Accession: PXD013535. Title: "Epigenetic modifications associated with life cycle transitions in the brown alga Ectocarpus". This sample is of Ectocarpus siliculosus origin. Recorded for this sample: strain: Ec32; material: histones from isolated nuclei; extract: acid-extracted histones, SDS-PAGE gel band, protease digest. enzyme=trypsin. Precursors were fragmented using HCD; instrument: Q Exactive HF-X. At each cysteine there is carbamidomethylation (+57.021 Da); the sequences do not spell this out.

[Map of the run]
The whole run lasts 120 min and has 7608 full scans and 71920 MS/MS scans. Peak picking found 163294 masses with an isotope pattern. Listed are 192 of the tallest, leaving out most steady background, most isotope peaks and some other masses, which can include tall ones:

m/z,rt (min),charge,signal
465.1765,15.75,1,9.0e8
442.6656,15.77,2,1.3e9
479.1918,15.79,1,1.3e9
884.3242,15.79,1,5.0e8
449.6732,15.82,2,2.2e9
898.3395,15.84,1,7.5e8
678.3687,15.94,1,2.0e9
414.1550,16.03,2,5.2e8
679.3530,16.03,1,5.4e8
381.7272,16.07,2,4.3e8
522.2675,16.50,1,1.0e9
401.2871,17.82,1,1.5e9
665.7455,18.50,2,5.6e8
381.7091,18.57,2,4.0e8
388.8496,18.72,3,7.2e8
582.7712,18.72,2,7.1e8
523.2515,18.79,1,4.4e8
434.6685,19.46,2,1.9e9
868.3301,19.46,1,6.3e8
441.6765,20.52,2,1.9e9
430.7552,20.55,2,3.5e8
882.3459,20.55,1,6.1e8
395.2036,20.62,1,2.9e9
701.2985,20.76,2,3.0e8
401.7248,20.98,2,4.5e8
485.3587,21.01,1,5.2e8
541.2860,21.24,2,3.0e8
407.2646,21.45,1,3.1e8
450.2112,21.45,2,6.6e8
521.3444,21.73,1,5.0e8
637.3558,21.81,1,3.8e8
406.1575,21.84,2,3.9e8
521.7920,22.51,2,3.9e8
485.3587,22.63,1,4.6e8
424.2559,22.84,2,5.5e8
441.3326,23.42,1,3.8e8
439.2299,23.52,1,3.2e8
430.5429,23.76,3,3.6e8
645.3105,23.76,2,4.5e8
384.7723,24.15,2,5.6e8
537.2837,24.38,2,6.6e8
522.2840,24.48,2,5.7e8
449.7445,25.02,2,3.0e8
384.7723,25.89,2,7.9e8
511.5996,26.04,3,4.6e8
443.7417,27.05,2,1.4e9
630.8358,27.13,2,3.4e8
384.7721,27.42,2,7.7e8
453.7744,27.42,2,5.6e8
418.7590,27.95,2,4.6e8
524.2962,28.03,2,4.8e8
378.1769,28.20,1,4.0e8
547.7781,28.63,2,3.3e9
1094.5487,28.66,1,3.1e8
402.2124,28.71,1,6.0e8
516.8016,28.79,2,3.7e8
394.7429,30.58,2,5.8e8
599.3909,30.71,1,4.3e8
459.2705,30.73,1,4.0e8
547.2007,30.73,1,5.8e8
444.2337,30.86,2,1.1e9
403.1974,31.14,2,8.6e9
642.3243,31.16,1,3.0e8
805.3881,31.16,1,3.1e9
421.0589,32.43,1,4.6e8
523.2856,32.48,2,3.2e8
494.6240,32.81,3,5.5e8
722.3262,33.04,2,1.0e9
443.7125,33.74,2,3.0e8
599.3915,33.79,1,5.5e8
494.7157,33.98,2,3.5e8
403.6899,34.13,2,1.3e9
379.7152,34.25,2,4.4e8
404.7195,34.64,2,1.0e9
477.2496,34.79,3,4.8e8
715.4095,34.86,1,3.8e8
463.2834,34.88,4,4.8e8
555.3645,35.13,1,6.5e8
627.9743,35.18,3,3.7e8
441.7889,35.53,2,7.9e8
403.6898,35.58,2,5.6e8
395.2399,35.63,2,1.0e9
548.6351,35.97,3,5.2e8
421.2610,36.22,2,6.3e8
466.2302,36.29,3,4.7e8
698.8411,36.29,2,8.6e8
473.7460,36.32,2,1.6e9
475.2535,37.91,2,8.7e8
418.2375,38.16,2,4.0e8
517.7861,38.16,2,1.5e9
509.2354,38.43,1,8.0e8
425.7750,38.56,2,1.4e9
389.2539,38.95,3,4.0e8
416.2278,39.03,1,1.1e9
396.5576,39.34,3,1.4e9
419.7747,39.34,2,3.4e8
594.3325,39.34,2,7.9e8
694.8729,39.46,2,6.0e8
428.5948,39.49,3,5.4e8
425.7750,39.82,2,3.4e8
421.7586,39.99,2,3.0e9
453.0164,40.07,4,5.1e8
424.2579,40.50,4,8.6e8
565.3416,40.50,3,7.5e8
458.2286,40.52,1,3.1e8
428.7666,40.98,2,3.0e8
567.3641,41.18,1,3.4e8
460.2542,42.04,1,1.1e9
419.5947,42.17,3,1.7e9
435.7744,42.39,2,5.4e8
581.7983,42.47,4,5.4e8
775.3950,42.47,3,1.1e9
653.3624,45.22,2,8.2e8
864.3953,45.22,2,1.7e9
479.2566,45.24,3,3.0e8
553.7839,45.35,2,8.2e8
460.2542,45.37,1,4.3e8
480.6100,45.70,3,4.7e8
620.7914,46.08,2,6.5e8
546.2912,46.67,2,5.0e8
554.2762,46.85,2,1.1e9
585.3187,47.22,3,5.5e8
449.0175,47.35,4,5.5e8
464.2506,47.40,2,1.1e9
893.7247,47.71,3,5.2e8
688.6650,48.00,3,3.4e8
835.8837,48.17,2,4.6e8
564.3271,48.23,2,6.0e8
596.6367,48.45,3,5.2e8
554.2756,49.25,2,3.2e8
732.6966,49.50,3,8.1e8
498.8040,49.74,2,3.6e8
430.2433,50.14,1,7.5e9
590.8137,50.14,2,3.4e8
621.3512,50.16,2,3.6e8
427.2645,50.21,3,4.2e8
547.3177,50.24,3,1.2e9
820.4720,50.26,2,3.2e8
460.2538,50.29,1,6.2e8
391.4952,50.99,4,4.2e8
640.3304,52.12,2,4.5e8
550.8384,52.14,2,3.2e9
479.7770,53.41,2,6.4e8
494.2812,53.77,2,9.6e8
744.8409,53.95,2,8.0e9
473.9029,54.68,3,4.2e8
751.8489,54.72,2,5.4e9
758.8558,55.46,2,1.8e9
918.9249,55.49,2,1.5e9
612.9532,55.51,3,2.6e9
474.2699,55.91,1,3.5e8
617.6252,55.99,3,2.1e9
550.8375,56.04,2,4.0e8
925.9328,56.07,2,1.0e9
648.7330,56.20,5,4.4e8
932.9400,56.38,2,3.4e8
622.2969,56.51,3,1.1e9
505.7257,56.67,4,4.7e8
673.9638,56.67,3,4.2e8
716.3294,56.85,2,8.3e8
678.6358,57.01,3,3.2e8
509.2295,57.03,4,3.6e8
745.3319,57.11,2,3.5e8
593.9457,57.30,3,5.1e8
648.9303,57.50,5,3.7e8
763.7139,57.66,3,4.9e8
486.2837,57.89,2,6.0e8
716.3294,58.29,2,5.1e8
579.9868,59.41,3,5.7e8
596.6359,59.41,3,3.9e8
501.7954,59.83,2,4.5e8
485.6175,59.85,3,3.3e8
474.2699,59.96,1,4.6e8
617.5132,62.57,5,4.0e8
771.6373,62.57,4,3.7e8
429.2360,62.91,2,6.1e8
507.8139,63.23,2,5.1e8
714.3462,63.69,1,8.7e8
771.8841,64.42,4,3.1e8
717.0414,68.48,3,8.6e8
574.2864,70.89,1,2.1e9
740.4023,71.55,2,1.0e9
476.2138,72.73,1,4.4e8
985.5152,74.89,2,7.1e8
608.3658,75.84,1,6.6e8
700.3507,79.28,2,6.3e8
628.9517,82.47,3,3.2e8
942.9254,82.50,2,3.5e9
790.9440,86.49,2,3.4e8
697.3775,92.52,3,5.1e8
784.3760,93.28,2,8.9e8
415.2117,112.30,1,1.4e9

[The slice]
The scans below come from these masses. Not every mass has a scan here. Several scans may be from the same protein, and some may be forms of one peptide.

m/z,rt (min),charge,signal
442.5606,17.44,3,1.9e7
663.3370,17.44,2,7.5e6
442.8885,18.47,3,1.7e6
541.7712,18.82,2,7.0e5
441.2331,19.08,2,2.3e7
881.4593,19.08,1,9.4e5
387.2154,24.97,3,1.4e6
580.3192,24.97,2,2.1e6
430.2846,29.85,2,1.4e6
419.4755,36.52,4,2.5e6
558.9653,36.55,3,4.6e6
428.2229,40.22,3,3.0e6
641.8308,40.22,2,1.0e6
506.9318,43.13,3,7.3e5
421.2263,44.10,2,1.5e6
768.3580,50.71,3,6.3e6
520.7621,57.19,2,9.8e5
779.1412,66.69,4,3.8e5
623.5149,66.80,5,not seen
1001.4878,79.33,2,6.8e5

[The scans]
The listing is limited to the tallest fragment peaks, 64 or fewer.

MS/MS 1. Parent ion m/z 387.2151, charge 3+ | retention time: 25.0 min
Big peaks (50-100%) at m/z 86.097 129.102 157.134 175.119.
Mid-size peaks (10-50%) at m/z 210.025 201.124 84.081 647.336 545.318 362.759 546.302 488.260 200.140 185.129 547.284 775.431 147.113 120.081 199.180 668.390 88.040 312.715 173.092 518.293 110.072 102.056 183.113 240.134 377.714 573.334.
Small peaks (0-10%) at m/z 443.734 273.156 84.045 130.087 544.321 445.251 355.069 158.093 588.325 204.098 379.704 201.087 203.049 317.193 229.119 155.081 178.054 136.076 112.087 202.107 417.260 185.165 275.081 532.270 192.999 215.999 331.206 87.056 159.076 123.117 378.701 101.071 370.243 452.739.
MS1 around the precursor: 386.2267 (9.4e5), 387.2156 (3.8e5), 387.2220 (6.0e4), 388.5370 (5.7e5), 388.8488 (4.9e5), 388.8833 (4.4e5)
Explained peaks: 175.119 is y1 | 518.293 is y4 | 647.336 is y5 | 775.431 is y6 | 452.739 is y7 2+ | 488.260 is y8 2+ | 185.129 is b2 | 158.093 is y1-NH3 | 379.704 is y6-NH3 2+ | 443.734 is y7-H2O 2+ | 157.134 is a2 | 84.045 is imm E-H2O | 84.081 is imm K-NH3 | 86.097 is imm L/I | 102.056 is imm E | 112.087 is imm R-NH3
Best hit: AIAEKEELTR (secure, 99%)
From: Nuclear migration protein nudC (Esi_0268_0008, D7FU75)

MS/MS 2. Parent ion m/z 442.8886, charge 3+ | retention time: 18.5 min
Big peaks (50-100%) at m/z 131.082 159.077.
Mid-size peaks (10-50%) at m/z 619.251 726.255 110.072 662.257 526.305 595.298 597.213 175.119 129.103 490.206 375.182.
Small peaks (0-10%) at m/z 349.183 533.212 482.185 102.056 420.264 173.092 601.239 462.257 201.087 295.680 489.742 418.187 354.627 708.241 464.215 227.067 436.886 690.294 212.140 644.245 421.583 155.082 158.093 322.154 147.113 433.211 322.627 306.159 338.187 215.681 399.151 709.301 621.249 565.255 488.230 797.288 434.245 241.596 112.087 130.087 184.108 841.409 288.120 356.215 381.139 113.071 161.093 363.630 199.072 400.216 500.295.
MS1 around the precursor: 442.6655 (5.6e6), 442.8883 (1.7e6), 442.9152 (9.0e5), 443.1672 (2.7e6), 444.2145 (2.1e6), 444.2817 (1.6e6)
Explained peaks: 175.119 is y1 | 349.183 is y3 | 464.215 is y4 | 565.255 is y5 | 709.301 is y7 | 595.298 is y12 2+ | 338.187 is b7 2+ | 489.742 is b10 2+ | 158.093 is y1-NH3 | 488.230 is b5-NH3 | 436.886 is precursor-H2O 3+ | 110.072 is imm H | 112.087 is imm R-NH3
Best hit: HGRPGIGSTN(deam)SSR (probable, 90%)
From: Ribosomal protein S15 (Esi_0033_0018, D7FXQ7)

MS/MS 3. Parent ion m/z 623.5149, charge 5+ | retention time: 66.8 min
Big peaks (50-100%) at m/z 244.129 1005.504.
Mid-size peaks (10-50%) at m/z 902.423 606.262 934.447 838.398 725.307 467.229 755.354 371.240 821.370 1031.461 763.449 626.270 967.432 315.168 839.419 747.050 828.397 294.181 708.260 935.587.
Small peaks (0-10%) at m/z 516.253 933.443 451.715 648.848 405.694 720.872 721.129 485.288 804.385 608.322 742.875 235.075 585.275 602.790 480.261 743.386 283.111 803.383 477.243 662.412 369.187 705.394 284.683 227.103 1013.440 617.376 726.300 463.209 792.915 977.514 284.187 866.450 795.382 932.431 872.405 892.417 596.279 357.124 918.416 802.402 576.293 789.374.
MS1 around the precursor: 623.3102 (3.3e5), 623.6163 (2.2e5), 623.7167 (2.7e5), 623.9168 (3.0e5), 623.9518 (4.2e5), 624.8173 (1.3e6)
Explained peaks: 371.240 is y3 | 763.449 is y6 | 648.848 is y11 2+ | 705.394 is y12 2+ | 747.050 is y19 3+ | 235.075 is b2 | 872.405 is b23 3+
Best hit: SM(ox)NGVEIKPEM(ox)VGHYLGEFSITYKPVR (probable, 90%)
From: Ribosomal protein S15 (Esi_0033_0018, D7FXQ7)

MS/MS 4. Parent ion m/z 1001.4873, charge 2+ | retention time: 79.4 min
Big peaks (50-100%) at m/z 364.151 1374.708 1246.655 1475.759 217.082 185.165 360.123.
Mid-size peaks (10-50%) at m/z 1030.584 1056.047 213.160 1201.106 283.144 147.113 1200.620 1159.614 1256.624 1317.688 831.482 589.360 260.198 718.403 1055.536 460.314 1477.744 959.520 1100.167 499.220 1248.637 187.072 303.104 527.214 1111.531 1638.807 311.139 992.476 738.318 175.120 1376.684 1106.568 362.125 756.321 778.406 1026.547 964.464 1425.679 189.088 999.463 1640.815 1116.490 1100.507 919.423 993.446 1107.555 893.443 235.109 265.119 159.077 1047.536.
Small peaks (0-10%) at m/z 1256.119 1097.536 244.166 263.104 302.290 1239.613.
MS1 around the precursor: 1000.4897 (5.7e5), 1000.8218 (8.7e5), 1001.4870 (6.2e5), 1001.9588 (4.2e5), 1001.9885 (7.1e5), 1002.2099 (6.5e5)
Explained peaks: 147.113 is y1 | 260.198 is y2 | 460.314 is y4 | 589.360 is y5 | 718.403 is y6 | 831.482 is y7 | 1030.584 is y9 | 1159.614 is y10 | 1246.655 is y11 | 1317.688 is y12 | 1374.708 is y13 | 1475.759 is y14 | 1638.807 is y15 | 893.443 is y16 2+ | 217.082 is b2 | 364.151 is b3 | 527.214 is b4 | 756.321 is b7 | 738.318 is b7-H2O | 189.088 is a2 | 499.220 is a4 | 992.476 is precursor-H2O 2+ | 159.077 is TG internal | 235.109 is DF-CO internal | 263.104 is DF internal | 265.119 is YT internal | 283.144 is FY-CO internal | 311.139 is FY internal
Best hit: TDFYTGASEAQLEESLLK (secure, 99%)
From: Nuclear migration protein nudC (Esi_0268_0008, D7FU75)

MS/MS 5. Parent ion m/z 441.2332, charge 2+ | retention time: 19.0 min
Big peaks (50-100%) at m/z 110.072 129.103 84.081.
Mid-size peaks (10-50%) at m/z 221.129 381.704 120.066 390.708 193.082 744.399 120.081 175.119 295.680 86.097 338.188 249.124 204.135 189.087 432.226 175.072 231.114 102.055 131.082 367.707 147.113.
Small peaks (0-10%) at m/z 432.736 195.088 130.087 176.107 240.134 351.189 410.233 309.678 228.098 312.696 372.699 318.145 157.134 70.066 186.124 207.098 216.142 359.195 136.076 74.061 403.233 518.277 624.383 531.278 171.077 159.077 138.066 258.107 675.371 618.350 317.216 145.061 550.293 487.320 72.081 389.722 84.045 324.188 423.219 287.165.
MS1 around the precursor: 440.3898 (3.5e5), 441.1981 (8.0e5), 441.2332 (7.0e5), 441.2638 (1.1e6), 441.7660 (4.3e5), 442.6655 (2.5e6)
Against scan 2, the neutral mass is about 445.19 Da lighter. The peaks in common include that scan's b7 2+. Shifted by that mass, divided by the ion's charge: that scan's y5 to 120.066 (y1 here), y12 2+ to 372.699 (y8 2+ here).
Explained peaks: 120.066 is y1 | 207.098 is y2 | 531.278 is y6 | 744.399 is y8 | 372.699 is y8 2+ | 195.088 is b2 | 351.189 is b3 | 618.350 is b6 | 309.678 is b6 2+ | 675.371 is b7 | 338.188 is b7 2+ | 381.704 is b8 2+ | 102.055 is y1-H2O | 189.087 is y2-H2O | 359.195 is y4-H2O | 432.226 is precursor-H2O 2+ | 70.066 is imm P | 74.061 is imm T | 86.097 is imm L/I | 110.072 is imm H
Best hit: HGRPGIGST (secure, 98%)
From: Ribosomal protein S15 (Esi_0033_0018, D7FXQ7)

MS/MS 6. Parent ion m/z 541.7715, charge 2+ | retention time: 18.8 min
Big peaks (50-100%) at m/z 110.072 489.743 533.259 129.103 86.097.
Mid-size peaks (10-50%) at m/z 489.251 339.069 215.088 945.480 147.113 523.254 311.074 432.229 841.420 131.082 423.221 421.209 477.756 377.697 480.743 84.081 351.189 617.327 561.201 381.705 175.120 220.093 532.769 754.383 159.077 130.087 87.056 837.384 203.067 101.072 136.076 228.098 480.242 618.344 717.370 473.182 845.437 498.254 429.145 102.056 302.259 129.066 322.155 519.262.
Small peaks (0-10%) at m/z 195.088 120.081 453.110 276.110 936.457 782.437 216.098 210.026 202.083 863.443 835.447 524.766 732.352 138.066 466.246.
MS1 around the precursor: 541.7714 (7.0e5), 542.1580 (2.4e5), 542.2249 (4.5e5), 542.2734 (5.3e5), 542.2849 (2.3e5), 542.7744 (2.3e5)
Relative to scan 5, this peptide measures about 201.08 Da heavier. Recurring here: that scan's b2, b3, b6 and b8 2+. Moved by the same mass: scan 5's y6 to 732.352 (y8 here), y8 to 945.480 (y10 here).
Explained peaks: 220.093 is y2 | 732.352 is y8 | 945.480 is y10 | 195.088 is b2 | 351.189 is b3 | 618.344 is b6 | 381.705 is b8 2+ | 863.443 is b9 | 432.229 is b9 2+ | 489.251 is b10 2+ | 202.083 is y2-H2O | 203.067 is y2-NH3 | 845.437 is b9-H2O | 423.221 is b9-H2O 2+ | 480.242 is b10-H2O 2+ | 480.743 is b10-NH3 2+ | 532.769 is precursor-H2O 2+ | 533.259 is precursor-NH3 2+ | 86.097 is imm L/I | 87.056 is imm N | 110.072 is imm H
Best hit: HGRPGIGSTNS (secure, 99%)
From: Ribosomal protein S15 (Esi_0033_0018, D7FXQ7)

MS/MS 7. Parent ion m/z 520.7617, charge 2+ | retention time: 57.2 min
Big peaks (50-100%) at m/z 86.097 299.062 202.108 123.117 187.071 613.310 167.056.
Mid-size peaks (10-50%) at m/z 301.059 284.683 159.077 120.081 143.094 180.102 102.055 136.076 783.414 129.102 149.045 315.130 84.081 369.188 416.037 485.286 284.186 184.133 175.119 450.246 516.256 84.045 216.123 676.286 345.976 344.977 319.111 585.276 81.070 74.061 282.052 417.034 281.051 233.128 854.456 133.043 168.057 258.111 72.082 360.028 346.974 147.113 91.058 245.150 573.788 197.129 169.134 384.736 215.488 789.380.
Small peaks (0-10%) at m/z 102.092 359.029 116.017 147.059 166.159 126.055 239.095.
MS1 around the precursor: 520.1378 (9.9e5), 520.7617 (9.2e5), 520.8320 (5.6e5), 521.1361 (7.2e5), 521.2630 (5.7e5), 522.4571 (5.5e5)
Explained peaks: 175.119 is y1 | 450.246 is y4 | 613.310 is y5 | 783.414 is y7 | 854.456 is y8 | 187.071 is b2 | 258.111 is b3 | 315.130 is b4 | 159.077 is a2 | 86.097 is imm L/I | 120.081 is imm F | 136.076 is imm Y
Best hit: DAAGIYGFAR (secure, 99%)
From: Uncharacterized protein (Esi_0005_0249, D8LNW4)

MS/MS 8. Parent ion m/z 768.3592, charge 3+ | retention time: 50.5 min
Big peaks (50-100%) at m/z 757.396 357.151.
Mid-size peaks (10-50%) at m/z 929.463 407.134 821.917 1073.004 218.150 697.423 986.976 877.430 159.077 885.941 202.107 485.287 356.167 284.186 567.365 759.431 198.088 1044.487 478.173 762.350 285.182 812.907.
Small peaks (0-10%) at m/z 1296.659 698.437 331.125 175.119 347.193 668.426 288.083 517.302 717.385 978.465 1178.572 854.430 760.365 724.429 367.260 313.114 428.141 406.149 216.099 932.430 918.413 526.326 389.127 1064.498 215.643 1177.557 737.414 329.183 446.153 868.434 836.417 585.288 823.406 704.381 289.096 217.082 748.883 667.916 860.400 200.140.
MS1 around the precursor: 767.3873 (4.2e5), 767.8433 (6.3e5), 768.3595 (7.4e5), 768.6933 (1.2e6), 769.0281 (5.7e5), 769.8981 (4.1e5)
Explained peaks: 218.150 is y2 | 347.193 is y3 | 517.302 is y5 | 759.431 is y7 | 757.396 is y14 2+ | 821.917 is y15 2+ | 885.941 is y16 2+ | 929.463 is y17 2+ | 986.976 is y18 2+ | 1044.487 is y19 2+ | 1073.004 is y20 2+ | 159.077 is b2 | 216.099 is b3 | 331.125 is b4 | 446.153 is b5 | 200.140 is y2-H2O | 329.183 is y3-H2O | 748.883 is y14-NH3 2+ | 812.907 is y15-H2O 2+ | 877.430 is y16-NH3 2+ | 978.465 is y18-NH3 2+ | 1064.498 is y20-NH3 2+ | 198.088 is b3-H2O | 313.114 is b4-H2O | 428.141 is b5-H2O | 762.350 is precursor-H2O 3+ | 217.082 is TD internal | 288.083 is GDD internal
Best hit: GTGDDSQEPATDRVDIEGIEAK (secure, 99%)
From: Uncharacterized protein (Esi_0005_0249, D8LNW4)

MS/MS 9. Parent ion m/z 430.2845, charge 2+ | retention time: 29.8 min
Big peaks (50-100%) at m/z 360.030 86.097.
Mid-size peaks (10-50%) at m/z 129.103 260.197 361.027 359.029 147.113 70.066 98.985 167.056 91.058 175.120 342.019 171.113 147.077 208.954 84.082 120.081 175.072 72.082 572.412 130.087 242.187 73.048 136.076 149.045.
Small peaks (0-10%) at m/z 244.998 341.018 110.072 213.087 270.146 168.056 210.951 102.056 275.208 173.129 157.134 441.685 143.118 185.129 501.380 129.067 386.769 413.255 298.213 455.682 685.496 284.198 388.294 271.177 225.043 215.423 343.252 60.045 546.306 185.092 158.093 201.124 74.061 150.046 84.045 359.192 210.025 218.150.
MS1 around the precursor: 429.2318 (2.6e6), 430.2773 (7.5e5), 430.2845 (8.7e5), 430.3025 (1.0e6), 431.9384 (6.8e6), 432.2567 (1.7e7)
Explained peaks: 147.113 is y1 | 275.208 is y2 | 388.294 is y3 | 501.380 is y4 | 572.412 is y5 | 685.496 is y6 | 343.252 is y6 2+ | 386.769 is y7 2+ | 175.072 is b2 | 359.192 is b4 | 129.103 is y1-H2O | 130.087 is y1-NH3 | 270.146 is b3-H2O | 60.045 is a1 | 147.077 is a2 | 298.213 is LAL internal | 84.082 is imm K-NH3 | 86.097 is imm L/I
Best hit: SSLALLKK (secure, 99%)
From: Uncharacterized protein (Esi_0005_0249, D8LNW4)

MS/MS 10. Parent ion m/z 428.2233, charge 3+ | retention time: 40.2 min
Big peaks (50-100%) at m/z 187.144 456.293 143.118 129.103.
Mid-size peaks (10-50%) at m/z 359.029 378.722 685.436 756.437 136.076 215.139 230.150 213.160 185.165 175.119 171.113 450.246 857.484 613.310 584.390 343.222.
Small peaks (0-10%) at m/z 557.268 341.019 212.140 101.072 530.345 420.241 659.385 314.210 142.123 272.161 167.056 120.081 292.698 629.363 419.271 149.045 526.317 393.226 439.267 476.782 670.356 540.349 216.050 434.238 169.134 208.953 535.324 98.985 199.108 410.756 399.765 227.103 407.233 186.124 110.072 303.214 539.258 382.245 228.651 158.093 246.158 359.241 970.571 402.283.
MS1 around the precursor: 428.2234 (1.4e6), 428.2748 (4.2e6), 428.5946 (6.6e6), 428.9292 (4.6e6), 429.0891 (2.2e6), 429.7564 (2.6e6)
Against scan 7, this peptide measures about 242.14 Da heavier. The peaks in common include scan 7's y1, y4 and y5. Shifted by that mass: that scan's b4 to 557.268 (b7 here).
Explained peaks: 175.119 is y1 | 246.158 is y2 | 393.226 is y3 | 450.246 is y4 | 613.310 is y5 | 557.268 is b7 | 670.356 is b8 | 158.093 is y1-NH3 | 539.258 is b7-H2O | 120.081 is imm F | 136.076 is imm Y
Best hit: GGKDAAGIYGFAR (probable, 90%)
From: Uncharacterized protein (Esi_0005_0249, D8LNW4)
Probably mixed in: TIVLTPEQVKR (3+), giving 215.139 is b2 | 303.214 is y2 | 314.210 is b3 | 402.283 is y3 | 530.345 is y4 | 659.385 is y5 | 756.437 is y6 | 857.484 is y7 | 970.571 is y8

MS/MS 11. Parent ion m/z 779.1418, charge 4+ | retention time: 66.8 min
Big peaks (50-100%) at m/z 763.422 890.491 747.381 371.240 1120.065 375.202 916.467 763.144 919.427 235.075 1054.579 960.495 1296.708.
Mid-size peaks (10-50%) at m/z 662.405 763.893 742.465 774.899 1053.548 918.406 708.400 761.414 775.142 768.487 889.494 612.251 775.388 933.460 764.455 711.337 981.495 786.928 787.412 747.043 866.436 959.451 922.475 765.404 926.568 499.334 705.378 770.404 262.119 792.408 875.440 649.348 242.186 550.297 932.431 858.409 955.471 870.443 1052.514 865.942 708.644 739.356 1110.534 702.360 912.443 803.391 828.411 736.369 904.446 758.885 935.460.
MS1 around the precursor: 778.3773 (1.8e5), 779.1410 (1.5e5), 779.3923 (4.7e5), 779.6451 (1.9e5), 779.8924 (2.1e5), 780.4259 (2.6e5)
Same neutral mass as scan 3, in a different charge state and at about the same time. The peaks in common include scan 3's b2, y3 and y19 3+.
Explained peaks: 371.240 is y3 | 499.334 is y4 | 662.405 is y5 | 1296.708 is y11 | 786.928 is y13 2+ | 1120.065 is y19 2+ | 747.043 is y19 3+ | 870.443 is y22 3+ | 922.475 is y24 3+ | 960.495 is y25 3+ | 235.075 is b2 | 875.440 is b8 | 858.409 is b8-NH3 | 955.471 is b9-NH3 | 763.144 is precursor-CH4SO 4+ | 774.899 is precursor-NH3 4+ | 747.381 is y19 3+ isotope
Best hit: SM(ox)NGVEIKPEM(ox)VGHYLGEFSITYKPVR (probable, 90%)
From: Ribosomal protein S15 (Esi_0033_0018, D7FXQ7)

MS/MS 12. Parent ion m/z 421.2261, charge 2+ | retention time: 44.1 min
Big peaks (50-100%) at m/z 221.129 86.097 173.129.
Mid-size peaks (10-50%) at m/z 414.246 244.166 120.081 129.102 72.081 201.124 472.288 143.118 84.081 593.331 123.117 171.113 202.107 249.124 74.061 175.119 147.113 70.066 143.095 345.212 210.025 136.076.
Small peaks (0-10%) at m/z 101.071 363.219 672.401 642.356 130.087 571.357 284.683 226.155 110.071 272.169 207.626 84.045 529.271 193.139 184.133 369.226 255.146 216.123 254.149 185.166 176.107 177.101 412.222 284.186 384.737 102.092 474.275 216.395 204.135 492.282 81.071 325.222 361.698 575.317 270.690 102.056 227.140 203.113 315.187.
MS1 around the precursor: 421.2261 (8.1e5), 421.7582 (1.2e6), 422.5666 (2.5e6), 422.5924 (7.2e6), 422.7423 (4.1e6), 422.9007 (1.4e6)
Explained peaks: 147.113 is y1 | 244.166 is y2 | 345.212 is y3 | 492.282 is y4 | 593.331 is y5 | 249.124 is b2 | 129.102 is y1-H2O | 130.087 is y1-NH3 | 226.155 is y2-H2O | 227.140 is y2-NH3 | 474.275 is y4-H2O | 575.317 is y5-H2O | 361.698 is y6-H2O 2+ | 74.061 is a1 | 221.129 is a2 | 412.222 is precursor-H2O 2+ | 70.066 is imm P | 84.081 is imm K-NH3 | 120.081 is imm F
Best hit: TFTFTPK (secure, 99%)
From: Uncharacterized protein (Esi_0161_0028, D7FLT8)

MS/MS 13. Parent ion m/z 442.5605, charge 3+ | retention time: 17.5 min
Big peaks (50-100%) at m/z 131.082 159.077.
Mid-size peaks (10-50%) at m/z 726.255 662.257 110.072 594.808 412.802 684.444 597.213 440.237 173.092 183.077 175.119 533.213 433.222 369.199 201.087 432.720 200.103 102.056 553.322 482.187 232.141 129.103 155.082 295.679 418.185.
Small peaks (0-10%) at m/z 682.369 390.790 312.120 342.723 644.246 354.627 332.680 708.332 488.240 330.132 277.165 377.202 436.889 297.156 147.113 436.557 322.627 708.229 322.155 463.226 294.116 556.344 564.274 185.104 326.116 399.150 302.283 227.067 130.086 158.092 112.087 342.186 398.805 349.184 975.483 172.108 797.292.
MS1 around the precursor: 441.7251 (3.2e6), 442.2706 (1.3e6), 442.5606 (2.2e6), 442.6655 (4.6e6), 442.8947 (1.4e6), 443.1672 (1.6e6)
Against scan 2, the neutral mass is about 0.98 Da lighter. Recurring here: that scan's y1 and y3. Shifted by that mass, divided by the ion's charge: that scan's y4 to 463.226, y5 to 564.274, y7 to 708.332, y12 2+ to 594.808.
Explained peaks: 175.119 is y1 | 349.184 is y3 | 463.226 is y4 | 564.274 is y5 | 708.332 is y7 | 975.483 is y10 | 594.808 is y12 2+ | 158.092 is y1-NH3 | 436.557 is precursor-H2O 3+ | 436.889 is precursor-NH3 3+ | 110.072 is imm H | 112.087 is imm R-NH3
Best hit: HGRPGIGSTNSSR (secure, 99%)
From: Ribosomal protein S15 (Esi_0033_0018, D7FXQ7)

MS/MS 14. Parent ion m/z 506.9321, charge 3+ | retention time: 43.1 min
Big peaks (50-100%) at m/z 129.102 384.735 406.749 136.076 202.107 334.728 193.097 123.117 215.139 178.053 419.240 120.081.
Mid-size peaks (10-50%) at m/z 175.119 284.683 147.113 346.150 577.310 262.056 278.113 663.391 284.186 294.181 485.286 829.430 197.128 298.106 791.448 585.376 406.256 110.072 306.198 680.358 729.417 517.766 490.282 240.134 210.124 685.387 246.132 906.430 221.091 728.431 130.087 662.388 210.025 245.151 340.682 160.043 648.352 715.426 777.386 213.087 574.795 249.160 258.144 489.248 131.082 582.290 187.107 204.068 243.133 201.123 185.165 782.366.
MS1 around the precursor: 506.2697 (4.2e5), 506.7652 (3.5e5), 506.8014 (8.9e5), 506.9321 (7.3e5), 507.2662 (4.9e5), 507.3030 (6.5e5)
Explained peaks: 175.119 is y1 | 419.240 is y3 | 210.124 is y3 2+ | 490.282 is y4 | 577.310 is y5 | 648.352 is y6 | 777.386 is y7 | 906.430 is y8 | 517.766 is y9 2+ | 582.290 is y10 2+ | 243.133 is b2 | 215.139 is a2 | 120.081 is imm F
Best hit: EIIEKEEASAPFR (secure, 99%)
From: Uncharacterized protein (Esi_0005_0249, D8LNW4)

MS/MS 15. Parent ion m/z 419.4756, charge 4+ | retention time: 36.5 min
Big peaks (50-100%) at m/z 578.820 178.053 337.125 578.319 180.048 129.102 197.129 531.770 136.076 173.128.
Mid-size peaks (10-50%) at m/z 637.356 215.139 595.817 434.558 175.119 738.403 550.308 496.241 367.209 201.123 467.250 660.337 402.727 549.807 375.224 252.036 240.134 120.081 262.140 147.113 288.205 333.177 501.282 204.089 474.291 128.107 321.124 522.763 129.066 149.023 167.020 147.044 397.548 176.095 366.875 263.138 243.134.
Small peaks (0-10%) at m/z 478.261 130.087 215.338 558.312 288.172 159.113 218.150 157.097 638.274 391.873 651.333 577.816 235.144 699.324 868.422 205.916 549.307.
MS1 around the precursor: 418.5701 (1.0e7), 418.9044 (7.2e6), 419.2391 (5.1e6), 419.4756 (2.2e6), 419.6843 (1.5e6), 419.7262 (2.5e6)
Compared with scan 14, the neutral mass is about 156.10 Da heavier. Recurring here: that scan's b2 and y1. Shifted by that mass, divided by the ion's charge: scan 14's y3 2+ to 288.172 (y4 2+ here), y9 2+ to 595.817 (y10 2+ here), y10 2+ to 660.337 (y11 2+ here).
Explained peaks: 175.119 is y1 | 288.172 is y4 2+ | 367.209 is y6 2+ | 402.727 is y7 2+ | 467.250 is y8 2+ | 531.770 is y9 2+ | 595.817 is y10 2+ | 397.548 is y10 3+ | 660.337 is y11 2+ | 478.261 is y12 3+ | 243.134 is b2 | 558.312 is y4-NH3 | 522.763 is y9-H2O 2+ | 651.333 is y11-H2O 2+ | 215.139 is a2 | 120.081 is imm F
Best hit: EIIEKEEASAPFRR (secure, 99%)
From: Uncharacterized protein (Esi_0005_0249, D8LNW4)

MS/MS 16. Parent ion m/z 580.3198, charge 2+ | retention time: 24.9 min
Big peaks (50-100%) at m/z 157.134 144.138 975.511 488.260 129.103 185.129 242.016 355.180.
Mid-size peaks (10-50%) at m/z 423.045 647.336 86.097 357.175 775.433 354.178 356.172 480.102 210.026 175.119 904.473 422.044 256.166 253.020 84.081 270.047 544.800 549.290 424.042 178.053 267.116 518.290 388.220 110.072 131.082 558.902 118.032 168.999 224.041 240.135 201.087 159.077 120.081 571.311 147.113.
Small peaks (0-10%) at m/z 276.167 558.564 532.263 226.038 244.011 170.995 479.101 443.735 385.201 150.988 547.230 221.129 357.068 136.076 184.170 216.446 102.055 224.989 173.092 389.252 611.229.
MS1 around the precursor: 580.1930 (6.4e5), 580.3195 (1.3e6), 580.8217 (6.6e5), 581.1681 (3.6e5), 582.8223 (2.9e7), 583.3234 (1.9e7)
Same neutral mass as scan 1, in a different charge state and at about the same time. Recurring here: scan 1's b2, y1, y4, y5, y6 and y8 2+.
Explained peaks: 175.119 is y1 | 276.167 is y2 | 389.252 is y3 | 518.290 is y4 | 647.336 is y5 | 775.433 is y6 | 388.220 is y6 2+ | 904.473 is y7 | 975.511 is y8 | 488.260 is y8 2+ | 544.800 is y9 2+ | 185.129 is b2 | 256.166 is b3 | 443.735 is y7-H2O 2+ | 157.134 is a2 | 571.311 is precursor-H2O 2+ | 84.081 is imm K-NH3 | 86.097 is imm L/I | 102.055 is imm E
Best hit: AIAEKEELTR (secure, 99%)
From: Nuclear migration protein nudC (Esi_0268_0008, D7FU75)

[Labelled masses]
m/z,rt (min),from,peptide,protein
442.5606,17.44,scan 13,HGRPGIGSTNSSR,Ribosomal protein S15 (D7FXQ7)
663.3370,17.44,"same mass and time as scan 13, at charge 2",HGRPGIGSTNSSR,Ribosomal protein S15 (D7FXQ7)
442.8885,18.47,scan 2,HGRPGIGSTN(deam)SSR,Ribosomal protein S15 (D7FXQ7)
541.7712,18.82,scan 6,HGRPGIGSTNS,Ribosomal protein S15 (D7FXQ7)
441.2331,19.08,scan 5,HGRPGIGST,Ribosomal protein S15 (D7FXQ7)
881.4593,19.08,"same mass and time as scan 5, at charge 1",HGRPGIGST,Ribosomal protein S15 (D7FXQ7)
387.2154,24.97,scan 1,AIAEKEELTR,Nuclear migration protein nudC (D7FU75)
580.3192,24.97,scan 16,AIAEKEELTR,Nuclear migration protein nudC (D7FU75)
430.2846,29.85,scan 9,SSLALLKK,Uncharacterized protein (D8LNW4)
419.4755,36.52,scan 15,EIIEKEEASAPFRR,Uncharacterized protein (D8LNW4)
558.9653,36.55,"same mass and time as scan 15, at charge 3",EIIEKEEASAPFRR,Uncharacterized protein (D8LNW4)
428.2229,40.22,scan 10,GGKDAAGIYGFAR,Uncharacterized protein (D8LNW4)
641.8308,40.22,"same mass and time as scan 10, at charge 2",GGKDAAGIYGFAR,Uncharacterized protein (D8LNW4)
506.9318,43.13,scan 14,EIIEKEEASAPFR,Uncharacterized protein (D8LNW4)
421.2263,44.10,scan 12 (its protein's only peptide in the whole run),TFTFTPK,Uncharacterized protein (D7FLT8) (rests on one peptide)
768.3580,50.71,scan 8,GTGDDSQEPATDRVDIEGIEAK,Uncharacterized protein (D8LNW4)
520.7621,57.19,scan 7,DAAGIYGFAR,Uncharacterized protein (D8LNW4)
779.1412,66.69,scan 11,SM(ox)NGVEIKPEM(ox)VGHYLGEFSITYKPVR,Ribosomal protein S15 (D7FXQ7)
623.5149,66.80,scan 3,SM(ox)NGVEIKPEM(ox)VGHYLGEFSITYKPVR,Ribosomal protein S15 (D7FXQ7)
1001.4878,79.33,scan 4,TDFYTGASEAQLEESLLK,Nuclear migration protein nudC (D7FU75)

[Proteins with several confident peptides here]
- Scans 1, 4 and 16: 2 peptides of Nuclear migration protein nudC (Esi_0268_0008, D7FU75). These scans cover residues 39-56 and 63-72 of its 378 residues.
- Scans 2, 3, 5, 6, 11 and 13: 4 peptides of Ribosomal protein S15 (Esi_0033_0018, D7FXQ7). These scans cover residues 72-111 of its 116 residues.
- Scans 7, 8, 9, 10, 14 and 15: 6 peptides of Uncharacterized protein (Esi_0005_0249, D8LNW4). These scans cover residues 3-51 and 114-121 of its 290 residues.